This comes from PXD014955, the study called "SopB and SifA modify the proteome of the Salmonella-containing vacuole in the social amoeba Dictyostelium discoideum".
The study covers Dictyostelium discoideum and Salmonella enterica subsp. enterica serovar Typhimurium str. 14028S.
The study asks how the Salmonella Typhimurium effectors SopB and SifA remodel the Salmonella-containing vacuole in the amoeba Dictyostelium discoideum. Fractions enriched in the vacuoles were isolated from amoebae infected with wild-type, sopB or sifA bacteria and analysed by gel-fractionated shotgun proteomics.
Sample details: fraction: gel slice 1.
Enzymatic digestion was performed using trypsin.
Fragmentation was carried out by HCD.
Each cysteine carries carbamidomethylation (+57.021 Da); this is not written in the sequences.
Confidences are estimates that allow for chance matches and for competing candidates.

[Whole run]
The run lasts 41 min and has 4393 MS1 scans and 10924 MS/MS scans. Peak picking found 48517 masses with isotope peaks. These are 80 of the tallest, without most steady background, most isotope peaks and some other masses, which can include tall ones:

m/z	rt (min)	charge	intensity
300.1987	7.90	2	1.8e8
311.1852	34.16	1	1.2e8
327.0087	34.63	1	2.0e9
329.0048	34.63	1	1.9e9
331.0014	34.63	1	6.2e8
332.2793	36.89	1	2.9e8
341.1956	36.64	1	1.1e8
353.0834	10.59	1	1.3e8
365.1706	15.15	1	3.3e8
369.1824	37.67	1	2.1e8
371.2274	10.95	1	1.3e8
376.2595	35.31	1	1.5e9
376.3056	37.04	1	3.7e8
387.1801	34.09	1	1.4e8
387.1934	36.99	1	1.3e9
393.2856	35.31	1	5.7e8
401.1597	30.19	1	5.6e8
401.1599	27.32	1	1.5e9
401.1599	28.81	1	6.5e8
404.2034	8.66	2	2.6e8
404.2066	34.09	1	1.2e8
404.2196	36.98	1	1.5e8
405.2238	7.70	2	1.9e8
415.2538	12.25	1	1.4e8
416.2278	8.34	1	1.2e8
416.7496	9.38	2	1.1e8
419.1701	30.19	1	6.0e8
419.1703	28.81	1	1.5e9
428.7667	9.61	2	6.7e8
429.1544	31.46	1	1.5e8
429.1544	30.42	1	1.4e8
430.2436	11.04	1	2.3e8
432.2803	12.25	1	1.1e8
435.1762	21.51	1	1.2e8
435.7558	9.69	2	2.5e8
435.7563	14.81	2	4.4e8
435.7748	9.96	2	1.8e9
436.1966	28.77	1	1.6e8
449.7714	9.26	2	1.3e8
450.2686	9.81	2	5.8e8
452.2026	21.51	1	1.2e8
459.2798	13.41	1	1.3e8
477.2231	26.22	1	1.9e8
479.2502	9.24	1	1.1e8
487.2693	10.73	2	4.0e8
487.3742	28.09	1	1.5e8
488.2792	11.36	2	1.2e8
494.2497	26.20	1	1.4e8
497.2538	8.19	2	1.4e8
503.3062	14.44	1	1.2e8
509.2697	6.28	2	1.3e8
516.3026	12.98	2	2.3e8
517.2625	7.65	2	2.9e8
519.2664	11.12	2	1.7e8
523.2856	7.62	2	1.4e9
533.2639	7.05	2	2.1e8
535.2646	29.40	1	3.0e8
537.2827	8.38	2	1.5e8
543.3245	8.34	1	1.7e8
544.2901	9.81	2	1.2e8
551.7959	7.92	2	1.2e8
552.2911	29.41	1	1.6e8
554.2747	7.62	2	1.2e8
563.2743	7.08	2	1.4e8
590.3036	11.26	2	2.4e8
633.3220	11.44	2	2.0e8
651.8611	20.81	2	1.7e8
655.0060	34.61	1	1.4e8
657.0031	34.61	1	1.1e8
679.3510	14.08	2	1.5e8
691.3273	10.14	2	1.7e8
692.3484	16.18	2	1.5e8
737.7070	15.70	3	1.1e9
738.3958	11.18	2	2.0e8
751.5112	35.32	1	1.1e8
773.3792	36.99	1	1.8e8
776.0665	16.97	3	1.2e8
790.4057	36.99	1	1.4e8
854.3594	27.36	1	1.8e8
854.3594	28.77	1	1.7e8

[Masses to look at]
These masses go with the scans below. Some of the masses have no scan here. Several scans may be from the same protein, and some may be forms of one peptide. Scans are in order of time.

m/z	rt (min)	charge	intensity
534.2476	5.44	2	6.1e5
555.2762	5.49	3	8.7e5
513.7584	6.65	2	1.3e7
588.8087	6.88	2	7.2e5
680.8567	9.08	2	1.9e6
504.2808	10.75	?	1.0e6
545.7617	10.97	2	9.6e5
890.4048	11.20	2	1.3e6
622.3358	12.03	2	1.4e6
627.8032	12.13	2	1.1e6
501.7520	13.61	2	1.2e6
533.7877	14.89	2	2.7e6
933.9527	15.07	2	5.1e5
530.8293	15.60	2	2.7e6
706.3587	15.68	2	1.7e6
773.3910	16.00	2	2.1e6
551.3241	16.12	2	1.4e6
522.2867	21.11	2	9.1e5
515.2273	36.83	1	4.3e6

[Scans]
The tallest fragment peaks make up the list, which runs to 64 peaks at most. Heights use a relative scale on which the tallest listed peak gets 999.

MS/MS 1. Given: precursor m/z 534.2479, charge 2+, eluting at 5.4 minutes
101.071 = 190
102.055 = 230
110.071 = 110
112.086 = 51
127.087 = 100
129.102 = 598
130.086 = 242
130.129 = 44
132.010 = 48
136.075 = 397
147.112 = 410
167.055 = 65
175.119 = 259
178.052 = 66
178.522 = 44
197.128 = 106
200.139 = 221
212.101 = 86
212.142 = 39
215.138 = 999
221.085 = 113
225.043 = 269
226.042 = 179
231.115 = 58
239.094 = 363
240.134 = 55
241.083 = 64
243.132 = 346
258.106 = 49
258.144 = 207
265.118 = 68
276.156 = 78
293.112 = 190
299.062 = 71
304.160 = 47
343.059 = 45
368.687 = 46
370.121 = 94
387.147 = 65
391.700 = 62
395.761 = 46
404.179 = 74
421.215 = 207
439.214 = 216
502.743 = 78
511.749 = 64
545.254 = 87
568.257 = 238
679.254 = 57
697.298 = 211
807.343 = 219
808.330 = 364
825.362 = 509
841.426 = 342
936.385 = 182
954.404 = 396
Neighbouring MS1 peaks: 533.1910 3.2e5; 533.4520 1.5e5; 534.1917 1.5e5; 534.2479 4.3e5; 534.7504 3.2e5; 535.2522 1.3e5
Annotation: y1 +K (147.112) | y2 +E (276.156) | y3 +Y (439.214) | y4 +E (568.257) | y5 +E (697.298) | y6 +Q (825.362) | y7 +E (954.404) | b2 +LE (243.132) | y1-H2O (129.102) | y1-NH3 (130.086) | y2-H2O (258.144) | y3-H2O (421.215) | y6-H2O (807.343) | y6-NH3 (808.330) | y6-H2O 2+ (404.179) | y7-H2O (936.385) | a2 (215.138) | EQ internal (258.106) | EY-CO internal (265.118) | EY internal (293.112) | EQE internal (387.147) | immonium Q (101.071) | immonium E (102.055) | immonium Y (136.075)
Plausible peptides:
1. LEQEEYEK (99%)
From: Myosin-I heavy chain (myoI, Q9U1M8)

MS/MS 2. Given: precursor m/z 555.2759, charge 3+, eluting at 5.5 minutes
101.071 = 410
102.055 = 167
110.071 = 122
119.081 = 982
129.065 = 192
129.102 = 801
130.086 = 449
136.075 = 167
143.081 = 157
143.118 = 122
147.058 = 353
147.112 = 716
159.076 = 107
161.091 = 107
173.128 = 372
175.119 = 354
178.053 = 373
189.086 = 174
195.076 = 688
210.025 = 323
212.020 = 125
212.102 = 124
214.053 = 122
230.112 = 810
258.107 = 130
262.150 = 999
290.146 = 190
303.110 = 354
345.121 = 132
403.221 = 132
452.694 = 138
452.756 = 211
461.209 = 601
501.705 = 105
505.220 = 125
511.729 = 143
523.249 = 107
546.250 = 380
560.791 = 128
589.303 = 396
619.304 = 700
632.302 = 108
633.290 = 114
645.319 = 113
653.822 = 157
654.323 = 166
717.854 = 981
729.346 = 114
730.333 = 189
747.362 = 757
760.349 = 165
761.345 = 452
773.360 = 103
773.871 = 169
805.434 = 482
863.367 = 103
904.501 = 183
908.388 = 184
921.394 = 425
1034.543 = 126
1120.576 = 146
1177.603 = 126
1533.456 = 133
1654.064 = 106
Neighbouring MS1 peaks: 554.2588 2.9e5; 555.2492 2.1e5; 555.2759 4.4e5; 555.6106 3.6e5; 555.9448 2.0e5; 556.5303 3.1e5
Annotation: y1 +K (147.112) | y7 (805.434) | y7 2+ (403.221) | y8 +V (904.501) | y8 2+ (452.756) | y10 +SE (1120.576) | y10 2+ (560.791) | y11 +G (1177.603) | y11 2+ (589.303) | y12 2+ +E (653.822) | y14 2+ +GA (717.854) | b2 +TQ (230.112) | y1-H2O (129.102) | y1-NH3 (130.086) | y12-NH3 2+ (645.319) | y15-NH3 2+ (773.360) | b2-H2O (212.102) | GAE internal (258.107) | immonium Q (101.071) | immonium E (102.055) | y12 2+ M+1 (654.323)
Plausible peptides:
1. TQGAEGSEVSNKDTLK (90%)
From: Myosin-I heavy chain (myoI, Q9U1M8)

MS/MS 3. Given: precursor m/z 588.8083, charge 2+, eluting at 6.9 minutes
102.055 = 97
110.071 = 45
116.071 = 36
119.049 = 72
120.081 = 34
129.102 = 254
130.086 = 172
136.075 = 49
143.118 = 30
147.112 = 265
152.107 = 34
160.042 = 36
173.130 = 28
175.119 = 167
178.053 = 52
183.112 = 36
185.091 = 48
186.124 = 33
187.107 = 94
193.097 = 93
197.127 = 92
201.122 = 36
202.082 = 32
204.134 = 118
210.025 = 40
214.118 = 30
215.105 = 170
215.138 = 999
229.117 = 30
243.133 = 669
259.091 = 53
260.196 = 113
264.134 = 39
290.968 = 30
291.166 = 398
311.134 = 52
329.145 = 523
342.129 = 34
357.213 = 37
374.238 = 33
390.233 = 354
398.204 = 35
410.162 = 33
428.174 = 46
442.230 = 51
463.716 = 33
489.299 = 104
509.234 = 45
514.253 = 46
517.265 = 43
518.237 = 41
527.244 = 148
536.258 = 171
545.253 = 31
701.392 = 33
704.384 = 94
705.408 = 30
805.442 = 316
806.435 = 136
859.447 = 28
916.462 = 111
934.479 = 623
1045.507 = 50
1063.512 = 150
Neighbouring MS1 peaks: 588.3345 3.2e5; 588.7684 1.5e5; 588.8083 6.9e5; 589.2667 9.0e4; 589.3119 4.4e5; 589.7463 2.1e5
Annotation: y1 +K (147.112) | y2 +G (204.134) | y3 +S (291.166) | y4 +V (390.233) | y5 +V (489.299) | y7 +NT (704.384) | y8 +T (805.442) | y9 +E (934.479) | y10 +E (1063.512) | b2 +LE (243.133) | y1-H2O (129.102) | y1-NH3 (130.086) | y2-H2O (186.124) | y2-NH3 (187.107) | y9-H2O (916.462) | y10-H2O (1045.507) | a2 (215.138) | TV-CO internal (173.130) | TV-H2O internal (183.112) | TV internal (201.122) | EE internal (259.091) | immonium E (102.055)
Plausible peptides:
1. LEETNTVVSGK (99%)
From: Protein KRTCAP2 homolog (DDB_G0286759, Q54L98)

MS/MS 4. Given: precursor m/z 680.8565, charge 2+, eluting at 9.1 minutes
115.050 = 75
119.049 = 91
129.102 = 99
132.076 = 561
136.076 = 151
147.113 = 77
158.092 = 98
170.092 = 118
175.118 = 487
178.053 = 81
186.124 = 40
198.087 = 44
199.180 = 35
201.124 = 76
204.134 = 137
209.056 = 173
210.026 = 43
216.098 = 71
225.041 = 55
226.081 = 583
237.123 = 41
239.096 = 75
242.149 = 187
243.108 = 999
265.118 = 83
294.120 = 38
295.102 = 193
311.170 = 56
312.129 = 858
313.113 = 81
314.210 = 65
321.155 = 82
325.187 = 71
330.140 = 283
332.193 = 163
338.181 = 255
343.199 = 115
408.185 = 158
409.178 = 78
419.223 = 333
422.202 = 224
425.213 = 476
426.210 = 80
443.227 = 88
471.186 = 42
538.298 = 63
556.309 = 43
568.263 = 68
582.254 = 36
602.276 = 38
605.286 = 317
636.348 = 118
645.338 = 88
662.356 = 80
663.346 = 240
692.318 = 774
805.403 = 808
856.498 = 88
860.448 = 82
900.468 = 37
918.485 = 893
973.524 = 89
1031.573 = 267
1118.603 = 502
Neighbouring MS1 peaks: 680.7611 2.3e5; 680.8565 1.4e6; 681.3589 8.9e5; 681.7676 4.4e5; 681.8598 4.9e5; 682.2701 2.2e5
Annotation: y1 +K (147.113) | y2 +G (204.134) | y4 +GA (332.193) | y5 +S (419.223) | y7 +GE (605.286) | y8 +S (692.318) | y9 +I (805.403) | y10 +I (918.485) | y11 +I (1031.573) | y12 +S (1118.603) | b2 +NQ (243.108) | b3 +S (330.140) | b4 +I (443.227) | b5 +I (556.309) | y1-H2O (129.102) | y2-H2O (186.124) | y10-H2O (900.468) | b2-NH3 (226.081) | b3-H2O (312.129) | b3-NH3 (313.113) | b4-H2O (425.213) | b5-H2O (538.298) | QS-H2O internal (198.087) | SI internal (201.124) | QS internal (216.098)
Plausible peptides:
1. NQSIIISGESGAGK (99%)
From: Myosin-I heavy chain (myoI, Q9U1M8)

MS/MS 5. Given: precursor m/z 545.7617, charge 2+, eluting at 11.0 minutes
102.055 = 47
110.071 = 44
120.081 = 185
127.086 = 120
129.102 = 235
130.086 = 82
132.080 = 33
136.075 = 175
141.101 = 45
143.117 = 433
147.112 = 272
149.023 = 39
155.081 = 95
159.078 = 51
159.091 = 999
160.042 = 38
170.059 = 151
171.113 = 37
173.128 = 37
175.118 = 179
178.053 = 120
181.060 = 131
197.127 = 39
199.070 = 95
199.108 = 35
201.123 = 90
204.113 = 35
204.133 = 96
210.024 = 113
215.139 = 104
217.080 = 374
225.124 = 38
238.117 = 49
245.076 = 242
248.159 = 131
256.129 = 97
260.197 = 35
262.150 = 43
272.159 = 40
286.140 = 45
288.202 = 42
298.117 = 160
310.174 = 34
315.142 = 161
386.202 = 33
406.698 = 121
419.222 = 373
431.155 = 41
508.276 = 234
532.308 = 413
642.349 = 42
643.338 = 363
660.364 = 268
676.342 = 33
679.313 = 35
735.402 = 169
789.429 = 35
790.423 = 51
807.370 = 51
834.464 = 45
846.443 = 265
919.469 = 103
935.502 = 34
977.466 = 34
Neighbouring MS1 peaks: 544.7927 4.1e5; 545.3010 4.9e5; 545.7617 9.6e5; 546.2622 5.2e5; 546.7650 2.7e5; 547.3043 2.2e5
Annotation: y1 +K (147.112) | y2 +T (248.159) | y4 +GN (419.222) | y5 +L (532.308) | y6 +Q (660.364) | y7 +W (846.443) | b2 +DE (245.076) | b3 +W (431.155) | y1-H2O (129.102) | y1-NH3 (130.086) | y6-H2O (642.349) | y6-NH3 (643.338) | a2 (217.080) | LG-CO internal (143.117) | LG internal (171.113) | WQ internal (315.142) | LGNT internal (386.202) | immonium E (102.055) | immonium W (159.091)
Plausible peptides:
1. DEWQLGNTK (99%)
From: Myosin-I heavy chain (myoI, Q9U1M8)

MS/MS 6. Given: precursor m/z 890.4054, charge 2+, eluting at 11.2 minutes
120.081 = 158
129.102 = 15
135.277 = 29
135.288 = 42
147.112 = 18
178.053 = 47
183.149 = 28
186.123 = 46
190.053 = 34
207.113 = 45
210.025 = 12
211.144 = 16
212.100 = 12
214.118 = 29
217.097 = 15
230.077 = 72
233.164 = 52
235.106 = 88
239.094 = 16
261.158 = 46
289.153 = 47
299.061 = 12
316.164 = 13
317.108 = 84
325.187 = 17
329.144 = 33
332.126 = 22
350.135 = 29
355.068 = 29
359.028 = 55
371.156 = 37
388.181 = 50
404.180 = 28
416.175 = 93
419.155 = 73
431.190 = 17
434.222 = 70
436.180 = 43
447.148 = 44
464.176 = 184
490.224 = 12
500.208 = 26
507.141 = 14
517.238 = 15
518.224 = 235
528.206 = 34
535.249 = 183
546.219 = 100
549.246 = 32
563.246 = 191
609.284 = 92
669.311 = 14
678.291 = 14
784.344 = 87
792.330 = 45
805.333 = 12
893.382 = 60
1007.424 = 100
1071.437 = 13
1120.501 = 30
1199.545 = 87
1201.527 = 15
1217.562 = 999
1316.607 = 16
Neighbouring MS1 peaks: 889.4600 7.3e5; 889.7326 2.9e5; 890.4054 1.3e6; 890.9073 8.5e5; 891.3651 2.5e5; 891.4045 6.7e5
Annotation: y1 +K (147.112) | y4 +GTE (434.222) | y5 +D (549.246) | y6 +E (678.291) | y7 +N (792.330) | y8 +T (893.382) | y9 +N (1007.424) | y10 +L (1120.501) | y11 +P (1217.562) | y11 2+ (609.284) | b2 +FS (235.106) | b3 +D (350.135) | b4 +N (464.176) | b5 +V (563.246) | y1-H2O (129.102) | y11-H2O (1199.545) | b2-H2O (217.097) | b3-H2O (332.126) | b4-NH3 (447.148) | b5-NH3 (546.219) | a2 (207.113) | a4 (436.180) | a5 (535.249) | PL-CO internal (183.149) | NV-CO internal (186.123) | PL internal (211.144) | NV internal (214.118) | DN internal (230.077) | SDN internal (317.108) | PLN internal (325.187) | DNV internal (329.144) | SDNV internal (416.175) | immonium F (120.081)
Plausible peptides:
1. FSDNVPLNTNEDGTEK (99%)
From: Protein YIPF1 homolog (yipf1, Q54TS4)

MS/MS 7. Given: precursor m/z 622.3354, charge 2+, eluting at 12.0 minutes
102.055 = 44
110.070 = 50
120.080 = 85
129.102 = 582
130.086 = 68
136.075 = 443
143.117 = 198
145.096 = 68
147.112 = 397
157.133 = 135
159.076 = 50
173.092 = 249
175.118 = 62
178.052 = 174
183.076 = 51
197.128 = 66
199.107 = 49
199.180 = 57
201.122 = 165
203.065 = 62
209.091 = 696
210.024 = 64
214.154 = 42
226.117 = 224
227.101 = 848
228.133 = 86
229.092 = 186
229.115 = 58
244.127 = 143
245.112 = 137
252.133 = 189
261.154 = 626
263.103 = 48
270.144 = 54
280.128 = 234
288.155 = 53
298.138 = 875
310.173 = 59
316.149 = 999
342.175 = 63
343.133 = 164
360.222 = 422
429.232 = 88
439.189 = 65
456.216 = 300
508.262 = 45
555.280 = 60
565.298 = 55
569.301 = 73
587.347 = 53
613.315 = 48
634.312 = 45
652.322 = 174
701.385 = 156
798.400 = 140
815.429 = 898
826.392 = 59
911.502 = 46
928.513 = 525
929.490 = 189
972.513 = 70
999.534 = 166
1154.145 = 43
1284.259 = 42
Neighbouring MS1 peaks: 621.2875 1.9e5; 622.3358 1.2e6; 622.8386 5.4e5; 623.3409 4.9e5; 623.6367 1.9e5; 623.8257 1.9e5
Annotation: y1 +K (147.112) | y2 +N (261.154) | y3 +V (360.222) | y5 +NI (587.347) | y6 +N (701.385) | y7 +N (815.429) | y8 +I (928.513) | b2 +(+42.01)-TT (245.112) | b3 +A (316.149) | b4 +I (429.232) | y1-H2O (129.102) | y1-NH3 (130.086) | y2-NH3 (244.127) | y7-NH3 (798.400) | b2-H2O (227.101) | b3-H2O (298.138) | a3 (288.155) | TA-CO internal (145.096) | TA internal (173.092) | IN internal (228.133) | NN internal (229.092) | INN internal (342.175) | NNN internal (343.133) | INNN internal (456.216)
Plausible peptides:
1. (+42.01)-TTAINNNIVNK (99%)
From: Bifunctional purine synthesis protein purC/E (purC/E, Q54QE4)

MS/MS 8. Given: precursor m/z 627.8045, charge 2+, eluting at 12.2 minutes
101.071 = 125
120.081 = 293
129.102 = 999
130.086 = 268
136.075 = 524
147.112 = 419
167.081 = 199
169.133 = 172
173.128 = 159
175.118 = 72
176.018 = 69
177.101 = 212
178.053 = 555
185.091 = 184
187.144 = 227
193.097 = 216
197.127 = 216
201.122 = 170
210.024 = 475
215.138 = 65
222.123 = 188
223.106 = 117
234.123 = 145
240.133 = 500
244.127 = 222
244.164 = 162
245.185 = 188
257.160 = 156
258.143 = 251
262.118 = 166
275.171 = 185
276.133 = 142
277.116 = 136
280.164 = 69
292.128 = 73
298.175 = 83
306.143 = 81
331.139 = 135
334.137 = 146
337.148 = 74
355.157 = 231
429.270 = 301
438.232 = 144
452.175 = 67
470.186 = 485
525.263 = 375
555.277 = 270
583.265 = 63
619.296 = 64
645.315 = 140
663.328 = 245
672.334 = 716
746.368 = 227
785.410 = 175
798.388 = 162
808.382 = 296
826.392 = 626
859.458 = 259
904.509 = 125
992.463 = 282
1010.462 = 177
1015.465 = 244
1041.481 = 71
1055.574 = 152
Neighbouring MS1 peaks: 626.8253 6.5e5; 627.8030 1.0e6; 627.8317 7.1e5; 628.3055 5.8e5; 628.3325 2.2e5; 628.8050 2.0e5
Annotation: y1 +K (147.112) | y2 +Q (275.171) | y3 +Y (438.232) | y4 +S (525.263) | y5 +F (672.334) | y6 +I (785.410) | y8 +DD (1015.465) | b2 +(-17.03)-QK (240.133) | b3 +D (355.157) | b4 +D (470.186) | b5 +I (583.265) | y1-H2O (129.102) | y1-NH3 (130.086) | y2-H2O (257.160) | y2-NH3 (258.143) | b2-H2O (222.123) | b2-NH3 (223.106) | b3-H2O (337.148) | b4-H2O (452.175) | a5 (555.277) | precursor-NH3 2+ (619.296) | immonium Q (101.071) | immonium F (120.081) | immonium Y (136.075)
Plausible peptides:
1. (-17.03)-QKDDIFSYQK (99%)
From: Myosin-I heavy chain (myoI, Q9U1M8)

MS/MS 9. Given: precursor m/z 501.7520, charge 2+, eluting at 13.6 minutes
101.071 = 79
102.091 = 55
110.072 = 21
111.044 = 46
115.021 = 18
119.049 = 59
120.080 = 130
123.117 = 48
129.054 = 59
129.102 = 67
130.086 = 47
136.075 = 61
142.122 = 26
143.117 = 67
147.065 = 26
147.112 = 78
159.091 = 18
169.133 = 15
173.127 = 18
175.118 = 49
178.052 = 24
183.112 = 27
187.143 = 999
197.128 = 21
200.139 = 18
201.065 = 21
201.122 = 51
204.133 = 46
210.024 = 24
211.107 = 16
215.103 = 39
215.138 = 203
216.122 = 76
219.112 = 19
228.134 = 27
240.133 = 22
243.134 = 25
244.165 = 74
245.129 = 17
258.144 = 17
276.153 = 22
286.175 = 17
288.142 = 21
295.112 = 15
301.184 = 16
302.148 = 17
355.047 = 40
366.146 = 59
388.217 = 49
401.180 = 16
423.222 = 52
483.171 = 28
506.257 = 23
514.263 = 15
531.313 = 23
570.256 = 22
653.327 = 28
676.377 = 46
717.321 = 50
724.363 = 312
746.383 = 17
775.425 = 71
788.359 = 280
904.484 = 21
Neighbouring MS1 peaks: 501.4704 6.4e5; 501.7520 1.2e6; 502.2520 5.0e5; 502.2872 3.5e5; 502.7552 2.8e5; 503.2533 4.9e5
Annotation: y1 +K (147.112) | y2 +E (276.153) | y3 +F (423.222) | y4 +M(+15.99) (570.256) | y5 +F (717.321) | y6 +A (788.359) | b2 +TL (215.138) | b3 +A (286.175) | y1-H2O (129.102) | y1-NH3 (130.086) | y2-H2O (258.144) | y4-CH4SO (506.257) | y5-CH4SO (653.327) | y6-CH4SO (724.363) | b2-H2O (197.128) | a2 (187.143) | AF internal (219.112) | FM(+15.99) internal (295.112) | AFM(+15.99) internal (366.146) | immonium F (120.080)
Plausible peptides:
1. TLAFM(+15.99)FEK (95%)
From: Uncharacterized protein (DDB_G0274549, Q8MP23)

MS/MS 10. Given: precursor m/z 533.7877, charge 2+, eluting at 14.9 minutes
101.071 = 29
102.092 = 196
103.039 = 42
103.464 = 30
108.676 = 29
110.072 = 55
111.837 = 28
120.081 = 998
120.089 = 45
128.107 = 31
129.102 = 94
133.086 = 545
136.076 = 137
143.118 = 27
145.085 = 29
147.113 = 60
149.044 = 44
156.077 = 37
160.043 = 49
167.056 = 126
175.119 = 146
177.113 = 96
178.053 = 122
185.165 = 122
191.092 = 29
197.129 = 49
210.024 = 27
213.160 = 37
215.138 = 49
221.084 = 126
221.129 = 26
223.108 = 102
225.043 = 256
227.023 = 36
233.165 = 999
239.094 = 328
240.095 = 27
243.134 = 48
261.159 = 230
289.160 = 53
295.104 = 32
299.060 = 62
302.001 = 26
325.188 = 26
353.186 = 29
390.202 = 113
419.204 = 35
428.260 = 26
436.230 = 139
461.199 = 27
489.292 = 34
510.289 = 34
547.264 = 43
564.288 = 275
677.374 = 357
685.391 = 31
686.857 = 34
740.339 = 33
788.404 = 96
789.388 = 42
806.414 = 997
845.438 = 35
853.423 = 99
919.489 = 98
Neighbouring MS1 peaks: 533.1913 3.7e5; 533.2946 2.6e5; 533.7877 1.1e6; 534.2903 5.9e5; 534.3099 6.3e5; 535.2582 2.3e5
Annotation: y1 +R (175.119) | y2 +N (289.160) | y3 +F (436.230) | y4 +Q (564.288) | y5 +I (677.374) | y6 +E (806.414) | y7 +I (919.489) | b2 +FI (261.159) | b3 +E (390.202) | y3-NH3 (419.204) | y4-NH3 (547.264) | y6-H2O (788.404) | y6-NH3 (789.388) | a2 (233.165) | IE-CO internal (215.138) | IE internal (243.134) | immonium Q (101.071) | immonium F (120.081)
Plausible peptides:
1. FIEIQFNR (99%)
From: Myosin-I heavy chain (myoI, Q9U1M8)

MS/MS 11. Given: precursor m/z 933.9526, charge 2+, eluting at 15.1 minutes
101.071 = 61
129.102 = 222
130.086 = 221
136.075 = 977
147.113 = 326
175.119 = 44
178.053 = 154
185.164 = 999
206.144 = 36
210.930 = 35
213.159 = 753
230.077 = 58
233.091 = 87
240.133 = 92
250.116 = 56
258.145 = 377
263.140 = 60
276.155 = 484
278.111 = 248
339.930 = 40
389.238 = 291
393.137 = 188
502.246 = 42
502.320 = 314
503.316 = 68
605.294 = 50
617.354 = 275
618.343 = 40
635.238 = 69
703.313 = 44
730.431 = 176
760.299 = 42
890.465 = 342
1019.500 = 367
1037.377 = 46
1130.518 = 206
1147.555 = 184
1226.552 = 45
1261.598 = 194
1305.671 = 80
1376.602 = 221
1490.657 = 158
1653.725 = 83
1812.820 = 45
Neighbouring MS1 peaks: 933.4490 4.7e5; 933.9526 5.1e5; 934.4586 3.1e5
Annotation: y1 +K (147.113) | y2 +E (276.155) | y3 +I (389.238) | y4 +L (502.320) | y5 +D (617.354) | y6 +L (730.431) | y7 +C (890.465) | y8 +E (1019.500) | y9 +Q (1147.555) | y10 +N (1261.598) | y12 +ND (1490.657) | y13 +Y (1653.725) | b2 +IV (213.159) | b5 +YND (605.294) | y1-H2O (129.102) | y1-NH3 (130.086) | y2-H2O (258.145) | y9-NH3 (1130.518) | a2 (185.164) | ND internal (230.077) | YN-CO internal (250.116) | VY internal (263.140) | YN internal (278.111) | YND internal (393.137) | immonium Q (101.071) | immonium Y (136.075)
Plausible peptides:
1. IVYNDNQECLDLIEK isolated at M+1 (99%)
From: Myosin-I heavy chain (myoI, Q9U1M8)

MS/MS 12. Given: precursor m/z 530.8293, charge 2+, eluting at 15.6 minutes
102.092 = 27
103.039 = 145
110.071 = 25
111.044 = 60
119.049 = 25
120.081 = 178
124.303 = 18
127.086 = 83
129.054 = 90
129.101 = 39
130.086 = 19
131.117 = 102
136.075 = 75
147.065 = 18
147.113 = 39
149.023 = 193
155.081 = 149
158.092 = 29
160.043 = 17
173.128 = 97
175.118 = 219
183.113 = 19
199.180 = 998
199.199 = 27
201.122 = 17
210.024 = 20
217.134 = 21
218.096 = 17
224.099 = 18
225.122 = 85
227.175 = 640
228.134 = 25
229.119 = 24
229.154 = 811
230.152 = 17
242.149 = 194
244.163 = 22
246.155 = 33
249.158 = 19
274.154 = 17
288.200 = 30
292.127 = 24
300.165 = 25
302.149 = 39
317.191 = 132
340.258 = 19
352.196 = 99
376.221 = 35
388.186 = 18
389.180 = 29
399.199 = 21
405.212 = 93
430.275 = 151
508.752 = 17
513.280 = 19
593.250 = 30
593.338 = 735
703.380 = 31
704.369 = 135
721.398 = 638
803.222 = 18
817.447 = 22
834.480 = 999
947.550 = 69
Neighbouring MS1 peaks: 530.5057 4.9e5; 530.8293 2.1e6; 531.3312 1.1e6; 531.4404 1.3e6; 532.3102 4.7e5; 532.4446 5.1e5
Annotation: y1 +R (175.118) | y2 +A (246.155) | y3 +A (317.191) | y4 +L (430.275) | y5 +Y (593.338) | y6 +Q (721.398) | y7 +I (834.480) | b2 +LI (227.175) | b3 +I (340.258) | y1-NH3 (158.092) | y3-NH3 (300.165) | y6-NH3 (704.369) | y7-NH3 (817.447) | a2 (199.180) | IQ internal (242.149) | QY internal (292.127) | IQY internal (405.212) | immonium Y (136.075)
Plausible peptides:
1. LIIQYLAAR (99%)
From: Myosin-I heavy chain (myoI, Q9U1M8)

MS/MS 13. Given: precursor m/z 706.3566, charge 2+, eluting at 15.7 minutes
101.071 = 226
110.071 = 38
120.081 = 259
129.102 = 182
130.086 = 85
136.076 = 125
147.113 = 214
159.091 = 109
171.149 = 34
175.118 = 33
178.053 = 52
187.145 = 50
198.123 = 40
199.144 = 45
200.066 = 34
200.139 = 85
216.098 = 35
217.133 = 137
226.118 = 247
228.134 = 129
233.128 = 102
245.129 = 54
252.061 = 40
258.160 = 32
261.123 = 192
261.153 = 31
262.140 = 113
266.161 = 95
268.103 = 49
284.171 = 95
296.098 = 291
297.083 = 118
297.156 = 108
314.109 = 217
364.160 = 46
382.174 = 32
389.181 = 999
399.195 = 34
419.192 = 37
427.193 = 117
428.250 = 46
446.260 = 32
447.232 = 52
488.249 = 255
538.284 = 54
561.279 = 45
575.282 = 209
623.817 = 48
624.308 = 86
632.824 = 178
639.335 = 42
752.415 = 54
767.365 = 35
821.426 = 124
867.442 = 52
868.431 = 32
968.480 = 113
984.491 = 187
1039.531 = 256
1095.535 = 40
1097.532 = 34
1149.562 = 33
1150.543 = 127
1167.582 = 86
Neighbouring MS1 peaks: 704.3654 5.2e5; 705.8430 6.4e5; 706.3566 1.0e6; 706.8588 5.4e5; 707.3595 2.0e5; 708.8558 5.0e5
Annotation: y1 +K (147.113) | y2 +D (262.140) | y4 +YL (538.284) | y5 +T (639.335) | y6 +L (752.415) | y7 +D (867.442) | y8 +T (968.480) | y9 +A (1039.531) | y10 +Q (1167.582) | y11 2+ +P (632.824) | b2 +FP (245.129) | y1-H2O (129.102) | y1-NH3 (130.086) | y10-H2O (1149.562) | y10-NH3 (1150.543) | y10-H2O 2+ (575.282) | y11-H2O 2+ (623.817) | y11-NH3 2+ (624.308) | b4-NH3 (427.193) | a2 (217.133) | PQA internal (297.156) | immonium Q (101.071) | immonium F (120.081) | immonium Y (136.076)
Plausible peptides:
1. FPQATDLTYLDK (99%)
From: Myosin-I heavy chain (myoI, Q9U1M8)

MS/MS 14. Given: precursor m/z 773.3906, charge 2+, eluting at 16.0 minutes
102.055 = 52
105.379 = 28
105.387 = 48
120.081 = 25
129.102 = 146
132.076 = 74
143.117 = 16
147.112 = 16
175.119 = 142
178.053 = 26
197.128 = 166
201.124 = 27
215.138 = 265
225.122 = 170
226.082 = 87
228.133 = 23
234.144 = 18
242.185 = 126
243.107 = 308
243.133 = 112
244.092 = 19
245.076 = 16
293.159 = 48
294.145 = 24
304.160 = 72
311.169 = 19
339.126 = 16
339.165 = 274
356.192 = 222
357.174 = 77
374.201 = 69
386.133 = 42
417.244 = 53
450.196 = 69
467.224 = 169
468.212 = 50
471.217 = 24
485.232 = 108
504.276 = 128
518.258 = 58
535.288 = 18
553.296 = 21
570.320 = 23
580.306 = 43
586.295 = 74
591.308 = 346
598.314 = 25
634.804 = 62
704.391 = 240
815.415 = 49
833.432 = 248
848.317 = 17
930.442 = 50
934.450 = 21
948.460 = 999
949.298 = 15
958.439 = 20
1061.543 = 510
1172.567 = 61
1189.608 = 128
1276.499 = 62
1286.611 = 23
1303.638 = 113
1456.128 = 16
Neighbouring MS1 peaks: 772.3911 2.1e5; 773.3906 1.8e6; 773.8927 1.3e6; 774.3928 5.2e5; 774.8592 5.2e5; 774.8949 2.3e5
Annotation: y1 +R (175.119) | y2 +E (304.160) | y3 +L (417.244) | y4 +S (504.276) | y5 +S (591.308) | y6 +L (704.391) | y7 +E (833.432) | y8 +D (948.460) | y9 +I (1061.543) | y10 +Q (1189.608) | y11 +N (1303.638) | b2 +EL (243.133) | b3 +N (357.174) | b4 +Q (485.232) | b5 +I (598.314) | y7-H2O (815.415) | y8-H2O (930.442) | y10-NH3 (1172.567) | y10-H2O 2+ (586.295) | y11-NH3 (1286.611) | b2-H2O (225.122) | b3-H2O (339.165) | b4-H2O (467.224) | b4-NH3 (468.212) | b5-H2O (580.306) | a1 (102.055) | a2 (215.138) | a5 (570.320) | LS internal (201.124) | LN internal (228.133) | NQ internal (243.107) | DE internal (245.076) | LNQ internal (356.192) | NQID internal (471.217)
Plausible peptides:
1. ELNQIDELSSLER (99%)
From: Myosin-I heavy chain (myoI, Q9U1M8)

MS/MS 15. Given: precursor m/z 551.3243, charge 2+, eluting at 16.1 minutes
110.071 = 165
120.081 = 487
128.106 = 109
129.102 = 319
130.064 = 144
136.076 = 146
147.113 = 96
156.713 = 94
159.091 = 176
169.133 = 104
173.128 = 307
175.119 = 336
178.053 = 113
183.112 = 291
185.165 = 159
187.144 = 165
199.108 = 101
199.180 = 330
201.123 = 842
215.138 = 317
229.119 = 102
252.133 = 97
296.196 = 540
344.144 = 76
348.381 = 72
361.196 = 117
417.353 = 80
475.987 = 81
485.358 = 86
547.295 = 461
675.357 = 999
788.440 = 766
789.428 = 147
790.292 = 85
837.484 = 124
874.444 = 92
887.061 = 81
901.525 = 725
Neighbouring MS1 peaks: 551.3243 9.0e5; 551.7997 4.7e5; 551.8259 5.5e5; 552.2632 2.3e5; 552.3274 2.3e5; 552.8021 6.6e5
Annotation: y1 +R (175.119) | y2 +W (361.196) | y4 +SV (547.295) | y5 +Q (675.357) | y6 +I (788.440) | y7 +L (901.525) | b2 +VT (201.123) | b2-H2O (183.112) | b3-H2O (296.196) | a2 (173.128) | TL-CO internal (187.144) | TL internal (215.138) | immonium W (159.091)
Plausible peptides:
1. VTLIQSVWR (99%)
From: Myosin-I heavy chain (myoI, Q9U1M8)

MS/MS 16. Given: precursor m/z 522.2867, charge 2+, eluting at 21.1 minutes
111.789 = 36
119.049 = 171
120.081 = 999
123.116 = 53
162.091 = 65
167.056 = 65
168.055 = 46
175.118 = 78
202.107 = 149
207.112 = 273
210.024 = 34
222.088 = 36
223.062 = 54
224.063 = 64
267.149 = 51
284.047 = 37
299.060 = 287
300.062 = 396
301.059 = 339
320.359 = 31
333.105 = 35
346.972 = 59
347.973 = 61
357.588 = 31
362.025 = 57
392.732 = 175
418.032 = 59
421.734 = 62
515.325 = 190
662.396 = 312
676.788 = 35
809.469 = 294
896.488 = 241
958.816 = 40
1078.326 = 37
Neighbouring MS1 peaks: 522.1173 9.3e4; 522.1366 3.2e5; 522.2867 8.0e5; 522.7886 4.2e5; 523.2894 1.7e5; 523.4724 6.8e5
Annotation: y1 +R (175.118) | y4 +NLI (515.325) | y5 +F (662.396) | y6 +F (809.469) | y7 +S (896.488) | a2 (207.112) | immonium F (120.081)
Plausible peptides:
1. FSFFNLIR (99%)
From: Protein YIPF1 homolog (yipf1, Q54TS4)

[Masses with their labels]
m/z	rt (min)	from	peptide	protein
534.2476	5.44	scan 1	LEQEEYEK	myoI
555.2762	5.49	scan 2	TQGAEGSEVSNKDTLK	myoI
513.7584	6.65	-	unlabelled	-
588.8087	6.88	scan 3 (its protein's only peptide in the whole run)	LEETNTVVSGK	DDB_G0286759 (rests on one peptide)
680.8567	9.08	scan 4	NQSIIISGESGAGK	myoI
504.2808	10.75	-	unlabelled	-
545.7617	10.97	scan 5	DEWQLGNTK	myoI
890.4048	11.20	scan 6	FSDNVPLNTNEDGTEK	yipf1
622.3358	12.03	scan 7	(+42.01)-TTAINNNIVNK	purC/E
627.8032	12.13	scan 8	(-17.03)-QKDDIFSYQK	myoI
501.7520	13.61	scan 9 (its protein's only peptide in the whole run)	TLAFM(+15.99)FEK	Uncharacterized protein (Q8MP23) (rests on one peptide)
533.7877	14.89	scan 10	FIEIQFNR	myoI
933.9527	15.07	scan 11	IVYNDNQECLDLIEK isolated at M+1	myoI
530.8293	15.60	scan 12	LIIQYLAAR	myoI
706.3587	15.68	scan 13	FPQATDLTYLDK	myoI
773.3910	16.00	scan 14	ELNQIDELSSLER	myoI
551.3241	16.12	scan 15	VTLIQSVWR	myoI
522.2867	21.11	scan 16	FSFFNLIR	yipf1
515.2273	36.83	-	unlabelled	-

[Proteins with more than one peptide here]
- Scans 1, 2, 4, 5, 8, 10, 11, 12, 13, 14 and 15: 11 peptides of Myosin-I heavy chain (myoI, Q9U1M8). These scans cover residues 99-112, 118-126, 164-171, 287-302, 416-423, 431-445, 460-471, 664-672, 695-703, 864-876 and 1148-1157 of its 2357 residues.
- Scans 6 and 16: 2 peptides of Protein YIPF1 homolog (yipf1, Q54TS4). These scans cover residues 106-121 and 155-162 of its 347 residues.